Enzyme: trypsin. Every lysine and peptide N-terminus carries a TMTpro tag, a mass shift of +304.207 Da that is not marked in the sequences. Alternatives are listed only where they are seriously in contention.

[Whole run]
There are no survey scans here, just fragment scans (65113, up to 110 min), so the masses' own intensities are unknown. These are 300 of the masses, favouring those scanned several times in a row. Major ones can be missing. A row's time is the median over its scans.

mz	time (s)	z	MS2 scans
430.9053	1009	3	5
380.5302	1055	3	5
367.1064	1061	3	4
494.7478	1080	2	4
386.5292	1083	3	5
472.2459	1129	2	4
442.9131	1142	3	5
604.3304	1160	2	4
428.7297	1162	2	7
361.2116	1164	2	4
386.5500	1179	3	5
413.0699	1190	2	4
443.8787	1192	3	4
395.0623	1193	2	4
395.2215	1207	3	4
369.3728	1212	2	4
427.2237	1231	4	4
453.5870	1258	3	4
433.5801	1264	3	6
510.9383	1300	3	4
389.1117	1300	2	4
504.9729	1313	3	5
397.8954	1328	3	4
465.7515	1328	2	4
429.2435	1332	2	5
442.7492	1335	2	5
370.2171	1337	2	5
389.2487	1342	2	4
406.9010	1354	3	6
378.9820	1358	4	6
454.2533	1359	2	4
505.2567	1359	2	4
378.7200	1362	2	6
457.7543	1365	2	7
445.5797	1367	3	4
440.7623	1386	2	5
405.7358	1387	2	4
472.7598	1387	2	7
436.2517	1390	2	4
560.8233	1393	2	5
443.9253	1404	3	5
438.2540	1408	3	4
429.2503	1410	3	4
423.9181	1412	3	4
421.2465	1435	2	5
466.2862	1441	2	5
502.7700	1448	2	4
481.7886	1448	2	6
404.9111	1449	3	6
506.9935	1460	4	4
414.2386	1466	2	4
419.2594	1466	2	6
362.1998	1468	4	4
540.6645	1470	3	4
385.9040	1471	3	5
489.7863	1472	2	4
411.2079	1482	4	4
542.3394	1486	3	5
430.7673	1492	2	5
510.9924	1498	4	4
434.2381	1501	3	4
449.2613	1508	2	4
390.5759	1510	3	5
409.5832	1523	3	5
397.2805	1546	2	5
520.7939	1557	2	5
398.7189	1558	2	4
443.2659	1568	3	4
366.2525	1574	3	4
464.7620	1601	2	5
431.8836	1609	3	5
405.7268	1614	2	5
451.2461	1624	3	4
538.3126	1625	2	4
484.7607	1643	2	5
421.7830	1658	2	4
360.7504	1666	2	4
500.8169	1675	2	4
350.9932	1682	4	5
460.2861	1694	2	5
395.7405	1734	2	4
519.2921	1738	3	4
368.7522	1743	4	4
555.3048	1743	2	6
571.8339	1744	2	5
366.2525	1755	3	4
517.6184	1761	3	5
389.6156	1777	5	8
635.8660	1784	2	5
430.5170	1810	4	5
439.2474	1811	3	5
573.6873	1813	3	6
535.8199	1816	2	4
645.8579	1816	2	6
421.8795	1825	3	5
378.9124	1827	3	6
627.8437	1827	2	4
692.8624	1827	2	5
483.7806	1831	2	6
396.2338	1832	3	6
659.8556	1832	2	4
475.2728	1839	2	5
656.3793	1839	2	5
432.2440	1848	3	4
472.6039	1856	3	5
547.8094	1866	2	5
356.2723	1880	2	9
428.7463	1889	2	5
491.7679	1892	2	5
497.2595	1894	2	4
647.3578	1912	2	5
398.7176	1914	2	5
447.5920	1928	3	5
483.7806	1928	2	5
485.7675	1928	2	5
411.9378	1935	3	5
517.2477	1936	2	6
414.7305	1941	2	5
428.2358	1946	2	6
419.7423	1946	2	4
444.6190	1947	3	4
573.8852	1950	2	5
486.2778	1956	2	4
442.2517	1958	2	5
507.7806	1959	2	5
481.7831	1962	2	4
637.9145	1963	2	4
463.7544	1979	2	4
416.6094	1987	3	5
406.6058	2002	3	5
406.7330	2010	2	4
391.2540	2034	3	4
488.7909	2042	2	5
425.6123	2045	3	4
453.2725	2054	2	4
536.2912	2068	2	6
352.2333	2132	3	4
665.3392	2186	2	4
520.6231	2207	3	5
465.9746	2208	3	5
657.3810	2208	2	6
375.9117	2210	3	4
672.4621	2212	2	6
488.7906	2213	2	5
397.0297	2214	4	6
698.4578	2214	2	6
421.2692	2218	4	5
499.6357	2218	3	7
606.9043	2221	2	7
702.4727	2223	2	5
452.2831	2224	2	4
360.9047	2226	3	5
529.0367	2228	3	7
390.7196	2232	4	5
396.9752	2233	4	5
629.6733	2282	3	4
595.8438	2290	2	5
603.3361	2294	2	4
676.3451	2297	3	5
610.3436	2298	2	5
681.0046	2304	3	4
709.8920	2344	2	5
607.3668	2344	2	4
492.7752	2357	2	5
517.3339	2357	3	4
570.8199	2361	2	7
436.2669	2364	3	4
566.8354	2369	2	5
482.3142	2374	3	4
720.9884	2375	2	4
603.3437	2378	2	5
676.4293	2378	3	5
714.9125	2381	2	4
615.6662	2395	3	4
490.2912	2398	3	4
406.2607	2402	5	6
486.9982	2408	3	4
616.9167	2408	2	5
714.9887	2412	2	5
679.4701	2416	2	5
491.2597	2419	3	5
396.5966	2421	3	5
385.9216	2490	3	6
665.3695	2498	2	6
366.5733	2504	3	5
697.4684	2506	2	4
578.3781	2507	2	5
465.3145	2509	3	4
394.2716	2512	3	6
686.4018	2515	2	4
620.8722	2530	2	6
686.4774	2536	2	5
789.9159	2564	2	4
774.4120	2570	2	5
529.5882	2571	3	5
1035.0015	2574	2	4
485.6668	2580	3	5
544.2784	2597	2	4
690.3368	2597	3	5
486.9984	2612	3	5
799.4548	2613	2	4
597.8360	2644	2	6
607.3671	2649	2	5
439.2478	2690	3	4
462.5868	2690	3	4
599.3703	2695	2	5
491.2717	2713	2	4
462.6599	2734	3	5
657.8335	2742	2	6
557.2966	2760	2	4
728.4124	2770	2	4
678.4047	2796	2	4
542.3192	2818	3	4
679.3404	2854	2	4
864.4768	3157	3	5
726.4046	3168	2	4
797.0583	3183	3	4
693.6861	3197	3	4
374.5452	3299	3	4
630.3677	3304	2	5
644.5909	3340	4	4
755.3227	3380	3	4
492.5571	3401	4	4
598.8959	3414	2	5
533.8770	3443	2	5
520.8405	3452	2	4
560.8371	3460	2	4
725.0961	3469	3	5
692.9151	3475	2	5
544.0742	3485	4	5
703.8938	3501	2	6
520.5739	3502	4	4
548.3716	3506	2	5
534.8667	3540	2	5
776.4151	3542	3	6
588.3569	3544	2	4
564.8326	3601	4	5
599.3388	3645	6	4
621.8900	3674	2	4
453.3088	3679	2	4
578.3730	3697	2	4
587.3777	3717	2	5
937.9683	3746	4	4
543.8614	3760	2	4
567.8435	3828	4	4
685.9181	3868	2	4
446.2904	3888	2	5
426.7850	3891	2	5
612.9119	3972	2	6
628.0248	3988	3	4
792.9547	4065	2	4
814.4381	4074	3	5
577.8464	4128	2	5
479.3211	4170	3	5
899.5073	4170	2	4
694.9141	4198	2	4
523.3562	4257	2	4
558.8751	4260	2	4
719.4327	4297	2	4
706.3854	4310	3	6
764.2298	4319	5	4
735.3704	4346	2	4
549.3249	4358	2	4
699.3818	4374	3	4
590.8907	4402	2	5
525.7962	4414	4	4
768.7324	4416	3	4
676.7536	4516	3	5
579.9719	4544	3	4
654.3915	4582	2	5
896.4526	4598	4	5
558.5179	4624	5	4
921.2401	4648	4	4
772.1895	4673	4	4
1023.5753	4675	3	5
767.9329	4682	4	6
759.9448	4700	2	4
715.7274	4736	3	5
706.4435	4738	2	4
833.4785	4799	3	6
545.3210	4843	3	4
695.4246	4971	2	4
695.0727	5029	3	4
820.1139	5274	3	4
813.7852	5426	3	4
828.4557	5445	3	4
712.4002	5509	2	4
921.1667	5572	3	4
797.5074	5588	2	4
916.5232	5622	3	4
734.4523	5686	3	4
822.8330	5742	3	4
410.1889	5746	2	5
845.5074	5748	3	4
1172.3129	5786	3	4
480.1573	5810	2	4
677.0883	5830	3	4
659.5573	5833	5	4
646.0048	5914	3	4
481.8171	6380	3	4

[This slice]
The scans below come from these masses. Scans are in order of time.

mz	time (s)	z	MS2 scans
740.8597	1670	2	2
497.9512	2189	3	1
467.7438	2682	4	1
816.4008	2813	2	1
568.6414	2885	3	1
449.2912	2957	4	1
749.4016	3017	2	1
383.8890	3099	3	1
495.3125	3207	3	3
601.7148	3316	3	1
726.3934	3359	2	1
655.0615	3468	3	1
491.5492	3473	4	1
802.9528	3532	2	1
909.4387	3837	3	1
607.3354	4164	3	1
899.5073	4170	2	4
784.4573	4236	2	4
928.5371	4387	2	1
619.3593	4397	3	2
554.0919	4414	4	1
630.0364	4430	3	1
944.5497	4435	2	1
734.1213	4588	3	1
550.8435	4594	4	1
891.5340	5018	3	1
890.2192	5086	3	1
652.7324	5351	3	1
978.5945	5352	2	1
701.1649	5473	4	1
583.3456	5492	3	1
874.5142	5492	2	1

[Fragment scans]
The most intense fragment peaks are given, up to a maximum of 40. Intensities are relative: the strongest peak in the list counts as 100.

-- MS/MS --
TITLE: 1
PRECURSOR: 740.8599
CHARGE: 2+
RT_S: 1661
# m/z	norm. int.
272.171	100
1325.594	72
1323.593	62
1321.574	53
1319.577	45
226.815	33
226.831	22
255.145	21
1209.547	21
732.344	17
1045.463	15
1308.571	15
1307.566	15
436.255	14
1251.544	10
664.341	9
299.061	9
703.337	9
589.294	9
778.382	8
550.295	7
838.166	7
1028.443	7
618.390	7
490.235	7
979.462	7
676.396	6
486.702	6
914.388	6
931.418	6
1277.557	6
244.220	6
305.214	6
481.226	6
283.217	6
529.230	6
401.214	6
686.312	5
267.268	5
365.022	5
Peak annotations: y2 272.171, y3 401.214, y5 589.294, y6 703.337, y8 931.418, y9 1045.463, b1 436.255, b2 550.295, b3 664.341, b4 778.382, b6 979.462, b8 1209.547, y2-NH3 255.145, y6-NH3 686.312, y8-NH3 914.388, y9-NH3 1028.443, parent-NH3++ 732.344, cleaved tag 305.214
What it could be:
1. MNNNNSTEPR	99%

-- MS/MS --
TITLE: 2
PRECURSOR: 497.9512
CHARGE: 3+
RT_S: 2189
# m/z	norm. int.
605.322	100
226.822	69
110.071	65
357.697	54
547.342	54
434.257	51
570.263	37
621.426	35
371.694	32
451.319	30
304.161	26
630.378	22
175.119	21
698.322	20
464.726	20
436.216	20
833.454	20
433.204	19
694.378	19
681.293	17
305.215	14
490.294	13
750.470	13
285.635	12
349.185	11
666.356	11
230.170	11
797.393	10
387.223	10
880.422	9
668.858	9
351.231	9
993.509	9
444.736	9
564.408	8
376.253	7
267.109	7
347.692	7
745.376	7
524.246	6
Peak annotations: y1 451.319, y2 564.408, y3 621.426, y4 750.470, b1 376.253, b2 490.294, b3 605.322, b4++ 371.694, b5++ 436.216, b6++ 464.726, imm. H 110.071, cleaved tag 305.215
What it could be:
1. ANDHEGLK	99%
Further peaks fit a co-eluting peptide: ELM[Oxidation]VQHEER, 3+, precursor 497.59. Ions: y1 175.119, y2 304.161, y3 433.204, b2 547.342, y4 570.263, b3 694.378, y5 698.322, y6 797.393

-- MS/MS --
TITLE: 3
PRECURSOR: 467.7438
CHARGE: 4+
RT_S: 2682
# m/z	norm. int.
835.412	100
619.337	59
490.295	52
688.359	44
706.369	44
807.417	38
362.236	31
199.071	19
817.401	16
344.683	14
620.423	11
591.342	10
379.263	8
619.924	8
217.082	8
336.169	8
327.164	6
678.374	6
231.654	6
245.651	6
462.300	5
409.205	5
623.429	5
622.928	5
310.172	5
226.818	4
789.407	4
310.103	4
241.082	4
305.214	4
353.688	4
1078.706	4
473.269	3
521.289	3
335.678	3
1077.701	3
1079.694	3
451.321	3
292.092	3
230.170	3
Peak annotations: none made
What it could be: no reliable match

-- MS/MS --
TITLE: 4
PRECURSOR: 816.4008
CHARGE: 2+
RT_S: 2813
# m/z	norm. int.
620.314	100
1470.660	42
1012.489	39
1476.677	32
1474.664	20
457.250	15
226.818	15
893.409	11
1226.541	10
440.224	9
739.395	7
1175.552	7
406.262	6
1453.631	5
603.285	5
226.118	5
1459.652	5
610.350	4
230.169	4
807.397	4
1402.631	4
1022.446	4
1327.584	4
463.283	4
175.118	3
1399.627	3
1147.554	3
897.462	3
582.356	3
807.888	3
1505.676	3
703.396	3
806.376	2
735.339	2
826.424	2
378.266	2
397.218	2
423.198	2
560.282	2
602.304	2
Peak annotations: y1 175.118, y4 457.250, y5 620.314, y6 735.339, y7 806.376, y8 893.409, y9 1022.446, y11 1226.541, b1 406.262, b2 463.283, b3 610.350, b4 739.395, b5 826.424, b6 897.462, b7 1012.489, b8 1175.552, y4-NH3 440.224, y5-NH3 603.285, a1 378.266, a3 582.356, a8 1147.554, parent-H2O++ 807.397, parent-NH3++ 807.888, int(PQ) 226.118
What it could be:
1. TGFESADYPQGR	99%

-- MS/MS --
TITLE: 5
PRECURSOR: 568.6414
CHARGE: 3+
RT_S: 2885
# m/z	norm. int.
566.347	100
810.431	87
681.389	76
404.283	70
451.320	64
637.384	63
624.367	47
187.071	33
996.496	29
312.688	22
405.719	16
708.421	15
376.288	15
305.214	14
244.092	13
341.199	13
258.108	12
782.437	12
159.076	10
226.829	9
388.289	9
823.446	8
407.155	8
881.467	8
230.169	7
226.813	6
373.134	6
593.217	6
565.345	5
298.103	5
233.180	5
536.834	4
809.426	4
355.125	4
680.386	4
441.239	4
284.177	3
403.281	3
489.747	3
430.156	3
Peak annotations: y1 451.320, y2 566.347, y3 637.384, y4 708.421, y5 823.446, b1 404.283, b3 624.367, b4 681.389, b5 810.431, b6 881.467, b7 996.496, a1 376.288, a5 782.437, int(GE-CO) 159.076, int(GE) 187.071, int(GGE) 244.092, int(GEA) 258.108, int(GEAD) 373.134, int(YGGE) 407.155, cleaved tag 305.214
What it could be:
1. VYGGEADAADK	99%

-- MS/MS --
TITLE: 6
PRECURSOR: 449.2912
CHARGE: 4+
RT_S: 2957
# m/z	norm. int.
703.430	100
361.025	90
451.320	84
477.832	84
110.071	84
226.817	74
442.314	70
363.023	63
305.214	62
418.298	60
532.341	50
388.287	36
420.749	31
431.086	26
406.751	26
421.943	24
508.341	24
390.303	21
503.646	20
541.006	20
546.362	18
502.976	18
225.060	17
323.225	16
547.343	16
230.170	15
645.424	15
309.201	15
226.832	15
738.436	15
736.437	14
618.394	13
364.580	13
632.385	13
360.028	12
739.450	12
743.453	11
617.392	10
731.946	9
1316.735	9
Peak annotations: y1 451.320, y2++ 442.314, y3++ 477.832, y4++ 546.362, y4+++ 364.580, y6++ 632.385, b1 418.298, b4 703.430, b5++ 420.749, a1 390.303, imm. H 110.071, cleaved tag 305.214
What it could be:
1. LLGDHAKK	95%

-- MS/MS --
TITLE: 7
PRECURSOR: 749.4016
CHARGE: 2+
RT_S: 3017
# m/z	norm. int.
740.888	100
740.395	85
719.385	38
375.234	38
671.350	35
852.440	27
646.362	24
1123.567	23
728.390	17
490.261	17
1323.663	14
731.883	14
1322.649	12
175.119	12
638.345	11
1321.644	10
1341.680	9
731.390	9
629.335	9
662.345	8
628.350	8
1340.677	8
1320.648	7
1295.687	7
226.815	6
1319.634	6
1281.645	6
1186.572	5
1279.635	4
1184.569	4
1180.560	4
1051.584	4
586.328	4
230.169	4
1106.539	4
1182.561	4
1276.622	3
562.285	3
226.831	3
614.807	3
Peak annotations: y1 175.119, y3 375.234, y4 490.261, y5 646.362, b3 638.345, b5 852.440, b7 1123.567, b7++ 562.285, b9++ 662.345, y5-H2O 628.350, y5-NH3 629.335, b7-NH3 1106.539, parent-H2O++ 740.395, parent-NH3++ 740.888
What it could be:
1. GFEVDRDSLR	99%

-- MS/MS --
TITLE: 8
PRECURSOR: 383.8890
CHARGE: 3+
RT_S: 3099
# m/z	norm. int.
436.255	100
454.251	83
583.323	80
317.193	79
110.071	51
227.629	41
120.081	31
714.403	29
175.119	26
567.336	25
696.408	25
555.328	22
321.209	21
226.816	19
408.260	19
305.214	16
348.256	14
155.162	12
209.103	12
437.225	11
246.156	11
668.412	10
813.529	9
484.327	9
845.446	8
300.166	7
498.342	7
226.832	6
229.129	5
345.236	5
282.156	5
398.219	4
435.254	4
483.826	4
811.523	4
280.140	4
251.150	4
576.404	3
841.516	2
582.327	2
Peak annotations: y1 175.119, y2 246.156, y3 317.193, y4 454.251, y4++ 227.629, y5 567.336, y6 714.403, b1 436.255, b2 583.323, b3 696.408, y2-NH3 229.129, y3-NH3 300.166, y4-NH3 437.225, a1 408.260, a2 555.328, a3 668.412, int(HA) 209.103, int(LH) 251.150, int(HAA) 280.140, int(FLH) 398.219, imm. H 110.071, imm. F 120.081, cleaved tag 305.214
What it could be:
1. MFLHAAR	99%

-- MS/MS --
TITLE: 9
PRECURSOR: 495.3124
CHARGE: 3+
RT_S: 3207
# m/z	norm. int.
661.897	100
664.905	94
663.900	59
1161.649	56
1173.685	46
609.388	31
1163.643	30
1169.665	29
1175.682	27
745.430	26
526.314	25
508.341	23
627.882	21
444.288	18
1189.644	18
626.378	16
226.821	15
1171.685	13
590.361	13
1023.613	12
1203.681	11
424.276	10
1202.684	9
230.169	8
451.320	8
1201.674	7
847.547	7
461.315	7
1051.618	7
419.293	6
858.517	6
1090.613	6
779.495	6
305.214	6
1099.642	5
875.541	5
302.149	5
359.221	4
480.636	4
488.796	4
Peak annotations: y1 451.320, y2 508.341, y3 609.388, y5 779.495, y7 1023.613, b1 461.315, b5 875.541, b6++ 488.796, b4-NH3 745.430, b5-NH3 858.517, a5 847.547, cleaved tag 305.214
What it could be:
1. RPFGITGK	99%

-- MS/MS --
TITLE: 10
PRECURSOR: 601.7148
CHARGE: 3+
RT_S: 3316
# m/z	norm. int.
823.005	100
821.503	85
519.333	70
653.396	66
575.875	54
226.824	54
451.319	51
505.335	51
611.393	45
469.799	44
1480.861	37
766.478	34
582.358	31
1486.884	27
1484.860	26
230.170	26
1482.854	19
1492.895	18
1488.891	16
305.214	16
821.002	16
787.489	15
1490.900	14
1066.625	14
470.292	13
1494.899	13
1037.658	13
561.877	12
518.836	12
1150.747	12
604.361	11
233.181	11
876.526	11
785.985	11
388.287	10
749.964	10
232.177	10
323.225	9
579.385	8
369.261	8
Peak annotations: y1 451.319, y2 582.358, y3 653.396, y4 766.478, y7 1066.625, b1++ 369.261, b3++ 469.799, b4 1037.658, b4++ 519.333, b5 1150.747, b5++ 575.875, b6++ 611.393, cleaved tag 305.214
What it could be:
1. KSNVIAMK	99%

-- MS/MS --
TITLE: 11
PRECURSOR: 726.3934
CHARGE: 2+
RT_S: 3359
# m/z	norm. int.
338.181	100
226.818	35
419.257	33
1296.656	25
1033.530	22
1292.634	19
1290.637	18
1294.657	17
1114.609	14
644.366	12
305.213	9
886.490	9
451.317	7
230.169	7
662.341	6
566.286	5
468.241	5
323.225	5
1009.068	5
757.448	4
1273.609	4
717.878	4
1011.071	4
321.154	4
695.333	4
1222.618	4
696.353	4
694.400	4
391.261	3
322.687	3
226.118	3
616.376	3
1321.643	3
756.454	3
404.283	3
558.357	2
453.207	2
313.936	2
Peak annotations: y2 338.181, y3 453.207, y4 566.286, y5 695.333, y8 1033.530, b1 419.257, b3 644.366, b4 757.448, b5 886.490, b7 1114.609, y2-NH3 321.154, a1 391.261, a3 616.376, parent-NH3++ 717.878, int(PQ) 226.118, int(PQIE) 468.241, int(PQIEID) 696.353, cleaved tag 305.213
What it could be:
1. NPQIEIDYR	99%

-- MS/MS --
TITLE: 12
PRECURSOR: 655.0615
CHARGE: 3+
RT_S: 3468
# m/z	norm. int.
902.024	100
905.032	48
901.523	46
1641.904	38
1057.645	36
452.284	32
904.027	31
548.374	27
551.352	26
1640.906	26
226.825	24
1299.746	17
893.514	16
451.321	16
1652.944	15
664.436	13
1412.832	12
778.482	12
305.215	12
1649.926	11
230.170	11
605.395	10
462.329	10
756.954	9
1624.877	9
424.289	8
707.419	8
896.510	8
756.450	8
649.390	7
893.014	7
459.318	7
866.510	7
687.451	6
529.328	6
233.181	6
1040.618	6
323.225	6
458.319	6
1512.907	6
Peak annotations: y1 451.321, y2 548.374, y7 1057.645, y7++ 529.328, y9 1299.746, y10 1412.832, y11++ 756.450, b1 452.284, b2 551.352, b3 664.436, b4 778.482, y3-NH3 687.451, y7-NH3 1040.618, a1 424.289, parent-NH3+++ 649.390, cleaved tag 305.215, y11++ iso1 756.954
What it could be:
1. FVLNQPANARPK	99%

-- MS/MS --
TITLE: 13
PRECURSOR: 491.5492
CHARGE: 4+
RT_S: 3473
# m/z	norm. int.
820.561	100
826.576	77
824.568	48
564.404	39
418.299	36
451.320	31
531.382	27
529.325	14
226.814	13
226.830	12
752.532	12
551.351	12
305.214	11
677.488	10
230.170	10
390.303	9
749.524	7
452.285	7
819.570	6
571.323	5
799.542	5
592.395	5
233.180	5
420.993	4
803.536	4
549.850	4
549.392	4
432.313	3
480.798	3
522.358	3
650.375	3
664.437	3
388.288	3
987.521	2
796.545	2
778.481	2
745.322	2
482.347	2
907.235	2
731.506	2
The same neutral mass as scan 12, in a different charge state and at about the same time. The peaks in common include scan 12's b1, b2, b3, b4, y1 and y7++.
Peak annotations: y1 451.320, y6++ 480.798, y7++ 529.325, y9++ 650.375, b1 452.285, b2 551.351, b3 664.437, b4 778.481, cleaved tag 305.214
What it could be:
1. FVLNQPANARPK	90%

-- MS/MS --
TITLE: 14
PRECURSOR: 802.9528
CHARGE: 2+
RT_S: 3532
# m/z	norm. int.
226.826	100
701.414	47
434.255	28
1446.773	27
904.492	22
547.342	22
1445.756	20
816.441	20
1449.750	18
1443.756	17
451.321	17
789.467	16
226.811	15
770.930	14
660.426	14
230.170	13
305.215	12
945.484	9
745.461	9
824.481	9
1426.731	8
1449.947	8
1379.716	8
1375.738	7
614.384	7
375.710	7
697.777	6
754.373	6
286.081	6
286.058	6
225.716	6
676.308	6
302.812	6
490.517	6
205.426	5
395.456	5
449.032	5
Peak annotations: y1 451.321, y2 614.384, y3 701.414, y4 816.441, y5 945.484, b1 434.255, b2 547.342, b3 660.426, b4 789.467, b5 904.492, cleaved tag 305.215
What it could be:
1. ELIEN[Deamidated]SYK	99%

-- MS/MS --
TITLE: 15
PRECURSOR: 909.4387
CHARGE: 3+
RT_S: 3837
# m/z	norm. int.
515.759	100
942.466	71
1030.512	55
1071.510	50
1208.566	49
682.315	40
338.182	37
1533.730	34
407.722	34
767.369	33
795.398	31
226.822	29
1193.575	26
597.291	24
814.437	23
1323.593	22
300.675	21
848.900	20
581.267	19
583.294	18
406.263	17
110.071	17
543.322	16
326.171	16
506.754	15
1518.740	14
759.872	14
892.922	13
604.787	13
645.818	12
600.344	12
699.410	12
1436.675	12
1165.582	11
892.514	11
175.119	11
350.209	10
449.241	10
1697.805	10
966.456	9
Peak annotations: y1 175.119, y2 338.182, y5 581.267, y6 682.315, y7 795.398, y8 942.466, y9 1071.510, y10 1208.566, y10++ 604.787, y11 1323.593, y12 1436.675, y13 1533.730, y13++ 767.369, y14++ 848.900, b1 406.263, b2 543.322, b3 600.344, b3++ 300.675, b4 699.410, b4++ 350.209, b5 814.437, b5++ 407.722, b7 1030.512, b7++ 515.759, b8 1193.575, b8++ 597.291, b9++ 645.818, b11 1518.740, b11++ 759.872, b13++ 892.922, b14++ 966.456, b6-H2O++ 449.241, b7-H2O++ 506.754, a8 1165.582, int(PLD) 326.171, imm. H 110.071
What it could be:
1. THGVDTDYPLDHEFITGGEYR	99%

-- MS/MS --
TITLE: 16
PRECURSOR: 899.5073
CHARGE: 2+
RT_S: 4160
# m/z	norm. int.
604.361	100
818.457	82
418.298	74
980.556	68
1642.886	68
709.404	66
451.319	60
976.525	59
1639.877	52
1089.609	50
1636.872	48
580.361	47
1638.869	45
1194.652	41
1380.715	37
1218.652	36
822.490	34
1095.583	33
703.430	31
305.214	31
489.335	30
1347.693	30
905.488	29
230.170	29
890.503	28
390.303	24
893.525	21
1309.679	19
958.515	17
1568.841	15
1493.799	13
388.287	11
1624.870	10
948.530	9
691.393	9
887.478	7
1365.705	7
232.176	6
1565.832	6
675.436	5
Peak annotations: y1 451.319, y2 580.361, y3 709.404, y4 822.490, y5 893.525, y6 980.556, y7 1095.583, y8 1194.652, y9 1309.679, y10 1380.715, b1 418.298, b2 489.335, b3 604.361, b4 703.430, b5 818.457, b6 905.488, b7 976.525, b8 1089.609, b9 1218.652, b10 1347.693, y3-H2O 691.393, b6-H2O 887.478, b7-H2O 958.515, a1 390.303, a4 675.436, a7 948.530, parent-H2O++ 890.503, cleaved tag 305.214
What it could be:
1. LADVDSAIEEK	99%

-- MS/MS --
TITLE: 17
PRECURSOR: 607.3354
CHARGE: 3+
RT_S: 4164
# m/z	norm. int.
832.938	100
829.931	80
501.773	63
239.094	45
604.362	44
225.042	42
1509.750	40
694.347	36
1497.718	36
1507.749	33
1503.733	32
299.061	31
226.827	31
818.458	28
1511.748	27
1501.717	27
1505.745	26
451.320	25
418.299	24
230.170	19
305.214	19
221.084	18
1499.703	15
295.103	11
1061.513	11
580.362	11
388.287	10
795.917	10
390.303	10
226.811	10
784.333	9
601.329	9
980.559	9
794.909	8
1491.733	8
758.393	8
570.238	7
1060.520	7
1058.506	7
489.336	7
Against scan 16, the neutral mass is about 21.98 Da heavier. Shared peaks include that scan's b1, b2, b3, b5, y1 and y2.
Peak annotations: y1 451.320, y2 580.362, y6++ 501.773, b1 418.299, b2 489.336, b3 604.362, b5 818.458, a1 390.303, parent-H2O+++ 601.329, cleaved tag 305.214
What it could be:
1. LADVDSAIEEK plus a sodium ion in place of a proton (+21.982 Da), site not determined	90%

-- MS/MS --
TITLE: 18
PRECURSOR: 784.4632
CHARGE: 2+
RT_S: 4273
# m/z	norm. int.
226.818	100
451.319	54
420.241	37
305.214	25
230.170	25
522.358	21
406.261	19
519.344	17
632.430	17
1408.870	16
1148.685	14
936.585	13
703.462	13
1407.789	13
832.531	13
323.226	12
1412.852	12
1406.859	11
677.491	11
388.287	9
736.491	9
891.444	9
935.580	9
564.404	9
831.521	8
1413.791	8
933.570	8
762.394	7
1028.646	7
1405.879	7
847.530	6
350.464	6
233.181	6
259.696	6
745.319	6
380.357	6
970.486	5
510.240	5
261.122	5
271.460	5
Peak annotations: y1 451.319, y2 564.404, y3 677.491, y5 935.580, y7 1148.685, b1 420.241, b4 762.394, b5 891.444, cleaved tag 305.214
What it could be:
1. N[Deamidated]NVEELLK	70%
2. N[Deamidated]NVEELIK	25%
Leucine and isoleucine cannot be told apart here.

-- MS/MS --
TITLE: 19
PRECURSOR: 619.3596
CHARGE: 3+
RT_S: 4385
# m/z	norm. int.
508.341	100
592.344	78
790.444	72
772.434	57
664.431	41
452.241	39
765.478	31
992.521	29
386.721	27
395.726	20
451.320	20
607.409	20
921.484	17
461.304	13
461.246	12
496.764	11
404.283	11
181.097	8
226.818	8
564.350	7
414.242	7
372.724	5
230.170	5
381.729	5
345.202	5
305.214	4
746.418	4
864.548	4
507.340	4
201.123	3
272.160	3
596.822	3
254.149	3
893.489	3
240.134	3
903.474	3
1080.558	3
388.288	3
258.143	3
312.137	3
Peak annotations: y1 451.320, y2 508.341, y3 607.409, y4 664.431, y5 765.478, y6 864.548, b1 404.283, b2 461.304, b3 592.344, b5 790.444, b6 921.484, b7 992.521, b5-H2O 772.434, b6-H2O 903.474, a3 564.350, a6 893.489, int(VT) 201.123, int(VTG-H2O) 240.134, int(AVT-H2O) 254.149, int(VTG) 258.143, int(AVT) 272.160, cleaved tag 305.214
What it could be:
1. VGMPTMAVTGVGK	99%

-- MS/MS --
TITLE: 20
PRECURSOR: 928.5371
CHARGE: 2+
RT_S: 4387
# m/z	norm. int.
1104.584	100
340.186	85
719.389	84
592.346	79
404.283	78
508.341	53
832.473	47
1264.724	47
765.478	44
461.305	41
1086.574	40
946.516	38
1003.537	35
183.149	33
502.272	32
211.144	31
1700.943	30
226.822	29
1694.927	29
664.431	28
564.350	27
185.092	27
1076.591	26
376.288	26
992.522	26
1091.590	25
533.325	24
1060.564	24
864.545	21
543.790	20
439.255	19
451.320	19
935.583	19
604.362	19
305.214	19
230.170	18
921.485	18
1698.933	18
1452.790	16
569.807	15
Same neutral mass as scan 19, at another charge and at about the same time. Recurring here: scan 19's b3, b6, b7, y1, y2, y4, y5 and y6.
Peak annotations: y1 451.320, y2 508.341, y4 664.431, y5 765.478, y6 864.545, y7 935.583, y10 1264.724, y12 1452.790, b1 404.283, b2 461.305, b3 592.346, b6 921.485, b7 992.522, b8 1091.590, a1 376.288, a3 564.350, cleaved tag 305.214
What it could be:
1. VGMPTMAVTGVGK	99%

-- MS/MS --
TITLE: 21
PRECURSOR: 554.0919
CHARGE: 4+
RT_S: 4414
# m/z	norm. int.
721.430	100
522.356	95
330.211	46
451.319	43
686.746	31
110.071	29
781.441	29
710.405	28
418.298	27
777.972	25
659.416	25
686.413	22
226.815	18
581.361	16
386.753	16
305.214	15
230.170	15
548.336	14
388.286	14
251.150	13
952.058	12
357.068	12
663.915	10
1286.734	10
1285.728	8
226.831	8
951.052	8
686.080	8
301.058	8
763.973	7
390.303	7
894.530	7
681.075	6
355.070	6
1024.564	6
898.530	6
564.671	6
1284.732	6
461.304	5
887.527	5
Peak annotations: y1 451.319, y2 522.356, y3 659.416, y3++ 330.211, y4++ 386.753, y5 887.527, y10++ 898.530, b1 418.298, b2 581.361, b3 710.405, b4 781.441, b5 894.530, b6++ 663.915, b7++ 721.430, b8++ 777.972, b9+++ 564.671, a1 390.303, int(LH) 251.150, int(KD) 548.336, imm. H 110.071, cleaved tag 305.214
What it could be:
1. IYEAIKDLHAK	99%

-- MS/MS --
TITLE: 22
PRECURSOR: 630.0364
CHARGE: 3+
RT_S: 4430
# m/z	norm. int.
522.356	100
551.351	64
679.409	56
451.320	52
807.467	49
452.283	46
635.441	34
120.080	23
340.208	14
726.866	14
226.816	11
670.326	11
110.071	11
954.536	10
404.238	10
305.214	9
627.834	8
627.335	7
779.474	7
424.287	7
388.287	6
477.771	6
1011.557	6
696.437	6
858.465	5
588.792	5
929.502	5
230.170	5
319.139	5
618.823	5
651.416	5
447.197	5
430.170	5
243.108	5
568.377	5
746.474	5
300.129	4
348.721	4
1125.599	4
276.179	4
Peak annotations: y1 451.320, y2 522.356, y3 635.441, b1 452.283, b2 551.351, b3 679.409, b4 807.467, b5 954.536, b6 1011.557, b7 1125.599, y4-NH3 746.474, a1 424.287, a3 651.416, a4 779.474, int(NQ) 243.108, int(GNQ) 300.129, int(FGN) 319.139, int(QFGN) 447.197, imm. F 120.080, cleaved tag 305.214
What it could be:
1. FVQQFGNQLAK	99%

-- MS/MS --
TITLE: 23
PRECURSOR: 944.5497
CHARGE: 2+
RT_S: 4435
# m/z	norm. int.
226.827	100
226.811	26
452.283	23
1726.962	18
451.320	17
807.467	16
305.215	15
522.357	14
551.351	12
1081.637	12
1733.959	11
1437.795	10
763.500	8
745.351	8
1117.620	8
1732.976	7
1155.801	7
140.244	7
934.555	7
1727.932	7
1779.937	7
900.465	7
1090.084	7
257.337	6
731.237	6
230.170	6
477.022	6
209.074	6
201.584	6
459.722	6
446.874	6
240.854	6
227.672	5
The same neutral mass as scan 22, at another charge and at about the same time. The peaks in common include that scan's b1, b2, b4, y1 and y2.
Peak annotations: y1 451.320, y2 522.357, y4 763.500, y7 1081.637, b1 452.283, b2 551.351, b4 807.467, b10 1437.795, cleaved tag 305.215
What it could be:
1. FVQQFGNQLAK	99%

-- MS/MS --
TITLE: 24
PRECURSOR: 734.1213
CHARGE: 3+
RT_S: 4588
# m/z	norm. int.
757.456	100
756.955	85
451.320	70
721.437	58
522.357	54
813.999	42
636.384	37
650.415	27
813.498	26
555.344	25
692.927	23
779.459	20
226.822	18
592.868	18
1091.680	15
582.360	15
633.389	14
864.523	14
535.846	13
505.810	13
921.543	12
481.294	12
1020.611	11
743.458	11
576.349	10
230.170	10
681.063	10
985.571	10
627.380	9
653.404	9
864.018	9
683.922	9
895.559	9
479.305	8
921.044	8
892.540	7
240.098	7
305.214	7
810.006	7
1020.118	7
Peak annotations: y1 451.320, y2 582.360, y5 895.559, y7 1091.680, b4++ 505.810, b5++ 555.344, b7++ 653.404, b10++ 810.006, cleaved tag 305.214
What it could be:
1. DGTKVPVSLIMK	90%

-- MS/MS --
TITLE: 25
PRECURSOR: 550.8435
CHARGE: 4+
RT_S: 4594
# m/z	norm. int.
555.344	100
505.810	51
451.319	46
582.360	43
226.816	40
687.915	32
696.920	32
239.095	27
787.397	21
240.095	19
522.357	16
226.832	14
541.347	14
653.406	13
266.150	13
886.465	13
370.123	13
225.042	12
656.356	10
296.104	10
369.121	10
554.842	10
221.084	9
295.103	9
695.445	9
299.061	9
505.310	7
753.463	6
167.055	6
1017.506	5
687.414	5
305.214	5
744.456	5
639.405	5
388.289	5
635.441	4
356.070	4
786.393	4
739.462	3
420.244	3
The same neutral mass as scan 24, at another charge and at about the same time. The peaks in common include scan 24's b4++, b5++, b7++, y1 and y2.
Peak annotations: y1 451.319, y2 582.360, y3 695.445, b1 420.244, b4++ 505.810, b5++ 555.344, b7++ 653.406, b8++ 696.920, b9++ 753.463, b8-H2O++ 687.915, b9-H2O++ 744.456, cleaved tag 305.214
What it could be:
1. DGTKVPVSLIMK	99%

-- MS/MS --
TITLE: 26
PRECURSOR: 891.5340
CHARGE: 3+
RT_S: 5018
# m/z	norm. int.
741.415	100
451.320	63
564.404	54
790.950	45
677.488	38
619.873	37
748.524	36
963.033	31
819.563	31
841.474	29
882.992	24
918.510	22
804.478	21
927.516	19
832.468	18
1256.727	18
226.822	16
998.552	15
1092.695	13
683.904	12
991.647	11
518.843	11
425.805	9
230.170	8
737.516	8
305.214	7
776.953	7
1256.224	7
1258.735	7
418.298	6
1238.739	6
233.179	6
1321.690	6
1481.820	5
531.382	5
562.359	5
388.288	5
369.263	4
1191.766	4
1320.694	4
Peak annotations: y1 451.320, y2 564.404, y3 677.488, y4 748.524, y5 819.563, y7 991.647, y8 1092.695, y9 1191.766, b1 737.516, b1++ 369.263, b2++ 425.805, b3++ 518.843, b4++ 562.359, b5 1238.739, b5++ 619.873, b6++ 683.904, b7 1481.820, b7++ 741.415, b8++ 790.950, b9++ 841.474, b11++ 927.516, b12++ 963.033, b13++ 998.552, b9-H2O++ 832.468, b10-H2O++ 882.992, b11-H2O++ 918.510, cleaved tag 305.214
What it could be:
1. KLWSDQDVTTAAALLK	99%

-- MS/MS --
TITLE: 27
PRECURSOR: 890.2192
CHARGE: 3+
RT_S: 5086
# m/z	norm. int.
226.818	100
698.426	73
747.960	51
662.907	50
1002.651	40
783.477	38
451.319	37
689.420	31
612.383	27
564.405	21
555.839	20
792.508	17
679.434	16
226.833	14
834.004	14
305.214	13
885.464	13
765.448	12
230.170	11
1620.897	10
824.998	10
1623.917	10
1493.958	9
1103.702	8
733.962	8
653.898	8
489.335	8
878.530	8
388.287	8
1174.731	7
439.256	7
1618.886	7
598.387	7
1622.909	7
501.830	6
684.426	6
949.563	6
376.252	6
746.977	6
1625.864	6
Peak annotations: y1 451.319, y2 564.405, y3 679.434, y4 792.508, y6 1002.651, y6++ 501.830, y7 1103.702, y8 1174.731, b5++ 555.839, b6++ 612.383, b7++ 662.907, b8++ 698.426, b9++ 747.960, b10++ 783.477, b11++ 834.004, y14-H2O++ 878.530, b7-H2O++ 653.898, b8-H2O++ 689.420, b11-H2O++ 824.998, int(PILD) 439.256, cleaved tag 305.214
What it could be:
1. KASNTLTAVATPILDLK	99%

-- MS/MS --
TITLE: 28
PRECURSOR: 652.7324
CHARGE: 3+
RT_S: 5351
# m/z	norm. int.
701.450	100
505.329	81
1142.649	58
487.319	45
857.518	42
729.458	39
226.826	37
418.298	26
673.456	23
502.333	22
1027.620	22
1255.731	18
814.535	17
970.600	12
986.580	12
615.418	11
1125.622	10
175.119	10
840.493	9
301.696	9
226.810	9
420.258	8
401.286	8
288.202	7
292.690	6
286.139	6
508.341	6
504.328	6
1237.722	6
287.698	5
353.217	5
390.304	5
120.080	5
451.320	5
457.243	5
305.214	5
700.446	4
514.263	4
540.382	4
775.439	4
Peak annotations: y1 175.119, y2 288.202, y3 401.286, y4 502.333, y5 615.418, y6 729.458, y7 857.518, y8 970.600, y9 1027.620, y10 1142.649, y11 1255.731, b1 418.298, b2 505.329, b4 701.450, b5 814.535, b7 986.580, y7-NH3 840.493, y7-H2O++ 420.258, y10-NH3 1125.622, y11-H2O 1237.722, b2-H2O 487.319, a1 390.304, a4 673.456, int(LN[Deamidated]G) 286.139, int(QNLT) 457.243, cleaved tag 305.214
What it could be:
1. LSPVLN[Deamidated]GLQNLTLLR	99%

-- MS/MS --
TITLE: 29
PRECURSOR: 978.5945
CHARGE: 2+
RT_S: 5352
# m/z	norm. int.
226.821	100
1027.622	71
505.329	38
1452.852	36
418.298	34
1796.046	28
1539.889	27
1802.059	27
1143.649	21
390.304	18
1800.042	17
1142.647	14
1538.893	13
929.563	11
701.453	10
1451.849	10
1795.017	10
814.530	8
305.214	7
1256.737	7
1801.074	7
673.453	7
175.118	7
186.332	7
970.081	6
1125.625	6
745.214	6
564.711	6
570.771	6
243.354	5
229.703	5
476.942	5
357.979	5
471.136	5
The same neutral mass as scan 28, at another charge and at about the same time. Shared peaks include scan 28's b1, b2, b4, b5, y1, y9 and y10.
Peak annotations: y1 175.118, y9 1027.622, y10 1142.647, y13 1451.849, y14 1538.893, b1 418.298, b2 505.329, b4 701.453, b5 814.530, b6 929.563, y10-NH3 1125.625, a1 390.304, a4 673.453, parent-NH3++ 970.081, cleaved tag 305.214
What it could be:
1. LSPVLN[Deamidated]GLQNLTLLR	90%

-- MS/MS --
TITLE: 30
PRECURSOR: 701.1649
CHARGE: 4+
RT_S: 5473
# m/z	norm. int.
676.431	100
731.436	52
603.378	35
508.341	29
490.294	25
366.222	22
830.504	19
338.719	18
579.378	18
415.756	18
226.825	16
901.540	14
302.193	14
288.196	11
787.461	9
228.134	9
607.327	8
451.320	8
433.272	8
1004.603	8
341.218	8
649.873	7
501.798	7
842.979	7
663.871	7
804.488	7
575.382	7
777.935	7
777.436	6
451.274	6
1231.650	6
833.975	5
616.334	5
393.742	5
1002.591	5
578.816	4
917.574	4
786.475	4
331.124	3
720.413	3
Peak annotations: y1 451.320, y2 508.341, y3 579.378, y4 676.431, y4++ 338.719, y5 804.488, y6 917.574, y7 1004.603, b1 433.272, b2 490.294, b3 603.378, b4 731.436, b5 830.504, b6 901.540, b7 1002.591, b10 1231.650, y5-NH3 787.461, a3 575.382, int(QV) 228.134, int(TGDG) 331.124, int(IQV) 341.218
What it could be:
1. QGIQVATGDGILNLLSLQPAGK	99%

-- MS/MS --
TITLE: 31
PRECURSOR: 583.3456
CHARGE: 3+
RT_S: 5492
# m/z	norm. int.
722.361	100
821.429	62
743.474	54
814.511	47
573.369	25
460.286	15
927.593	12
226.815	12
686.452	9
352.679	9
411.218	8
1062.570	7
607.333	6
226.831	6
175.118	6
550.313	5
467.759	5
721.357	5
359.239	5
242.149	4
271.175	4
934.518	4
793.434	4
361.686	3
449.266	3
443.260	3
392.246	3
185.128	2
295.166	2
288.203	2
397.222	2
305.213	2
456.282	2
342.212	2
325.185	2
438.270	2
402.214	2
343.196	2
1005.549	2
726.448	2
Peak annotations: y1 175.118, y2 288.203, y3 359.239, y4 460.286, y5 573.369, y6 686.452, y7 743.474, y8 814.511, y9 927.593, b1 392.246, b2 449.266, b3 550.313, b4 607.333, b5 722.361, b6 821.429, b7 934.518, b8 1005.549, b9 1062.570, y2-NH3 271.175, y3-NH3 342.212, y4-NH3 443.260, y7-NH3 726.448, a6 793.434, int(LA) 185.128, int(LAG) 242.149, cleaved tag 305.213
What it could be:
1. SGTGDVLAGIITALR	85%
2. SGTGDVLAGILTALR	15%
Leucine and isoleucine cannot be told apart here.

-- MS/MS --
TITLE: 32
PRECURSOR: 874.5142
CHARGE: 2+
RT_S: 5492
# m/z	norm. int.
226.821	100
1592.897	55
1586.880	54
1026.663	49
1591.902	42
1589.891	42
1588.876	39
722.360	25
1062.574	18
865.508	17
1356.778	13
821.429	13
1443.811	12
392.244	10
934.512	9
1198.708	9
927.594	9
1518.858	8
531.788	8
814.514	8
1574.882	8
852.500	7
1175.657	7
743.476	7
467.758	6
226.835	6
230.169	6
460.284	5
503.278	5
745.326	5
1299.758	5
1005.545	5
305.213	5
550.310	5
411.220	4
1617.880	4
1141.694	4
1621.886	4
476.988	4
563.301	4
Same neutral mass as scan 31, at another charge and at about the same time. Recurring here: scan 31's b6, b7, b8, b9, y4, y7, y8 and y9.
Peak annotations: y4 460.284, y7 743.476, y8 814.514, y9 927.594, y10 1026.663, y11 1141.694, y12 1198.708, y13 1299.758, y14 1356.778, b1 392.244, b3 550.310, b5 722.360, b6 821.429, b7 934.512, b8 1005.545, b9 1062.574, b10 1175.657, parent-H2O++ 865.508, cleaved tag 305.213
What it could be:
1. SGTGDVLAGIITALR	85%
2. SGTGDVLAGILTALR	15%
Leucine and isoleucine cannot be told apart here.

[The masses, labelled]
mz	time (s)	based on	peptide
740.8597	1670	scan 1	MNNNNSTEPR
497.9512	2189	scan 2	ANDHEGLK
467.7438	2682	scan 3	unlabelled
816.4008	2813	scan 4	TGFESADYPQGR
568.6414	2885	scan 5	VYGGEADAADK
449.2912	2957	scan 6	LLGDHAKK
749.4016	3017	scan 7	GFEVDRDSLR
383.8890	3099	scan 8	MFLHAAR
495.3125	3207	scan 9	RPFGITGK
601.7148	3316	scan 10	KSNVIAMK
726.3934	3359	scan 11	NPQIEIDYR
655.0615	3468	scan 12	FVLNQPANARPK
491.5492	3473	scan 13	FVLNQPANARPK
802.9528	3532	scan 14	ELIEN[Deamidated]SYK
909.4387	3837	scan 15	THGVDTDYPLDHEFITGGEYR
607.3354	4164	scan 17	LADVDSAIEEK with a sodium ion in place of a proton (+21.982 Da) (unlocalised)
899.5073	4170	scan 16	LADVDSAIEEK
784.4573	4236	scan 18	N[Deamidated]NVEELLK (I or L uncertain)
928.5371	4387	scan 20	VGMPTMAVTGVGK
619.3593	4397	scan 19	VGMPTMAVTGVGK
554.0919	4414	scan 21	IYEAIKDLHAK
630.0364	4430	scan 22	FVQQFGNQLAK
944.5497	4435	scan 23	FVQQFGNQLAK
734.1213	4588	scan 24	DGTKVPVSLIMK
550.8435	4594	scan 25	DGTKVPVSLIMK
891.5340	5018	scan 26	KLWSDQDVTTAAALLK
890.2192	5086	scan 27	KASNTLTAVATPILDLK
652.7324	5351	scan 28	LSPVLN[Deamidated]GLQNLTLLR
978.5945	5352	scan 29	LSPVLN[Deamidated]GLQNLTLLR
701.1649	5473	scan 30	QGIQVATGDGILNLLSLQPAGK
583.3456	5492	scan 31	SGTGDVLAGIITALR
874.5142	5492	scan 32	SGTGDVLAGIITALR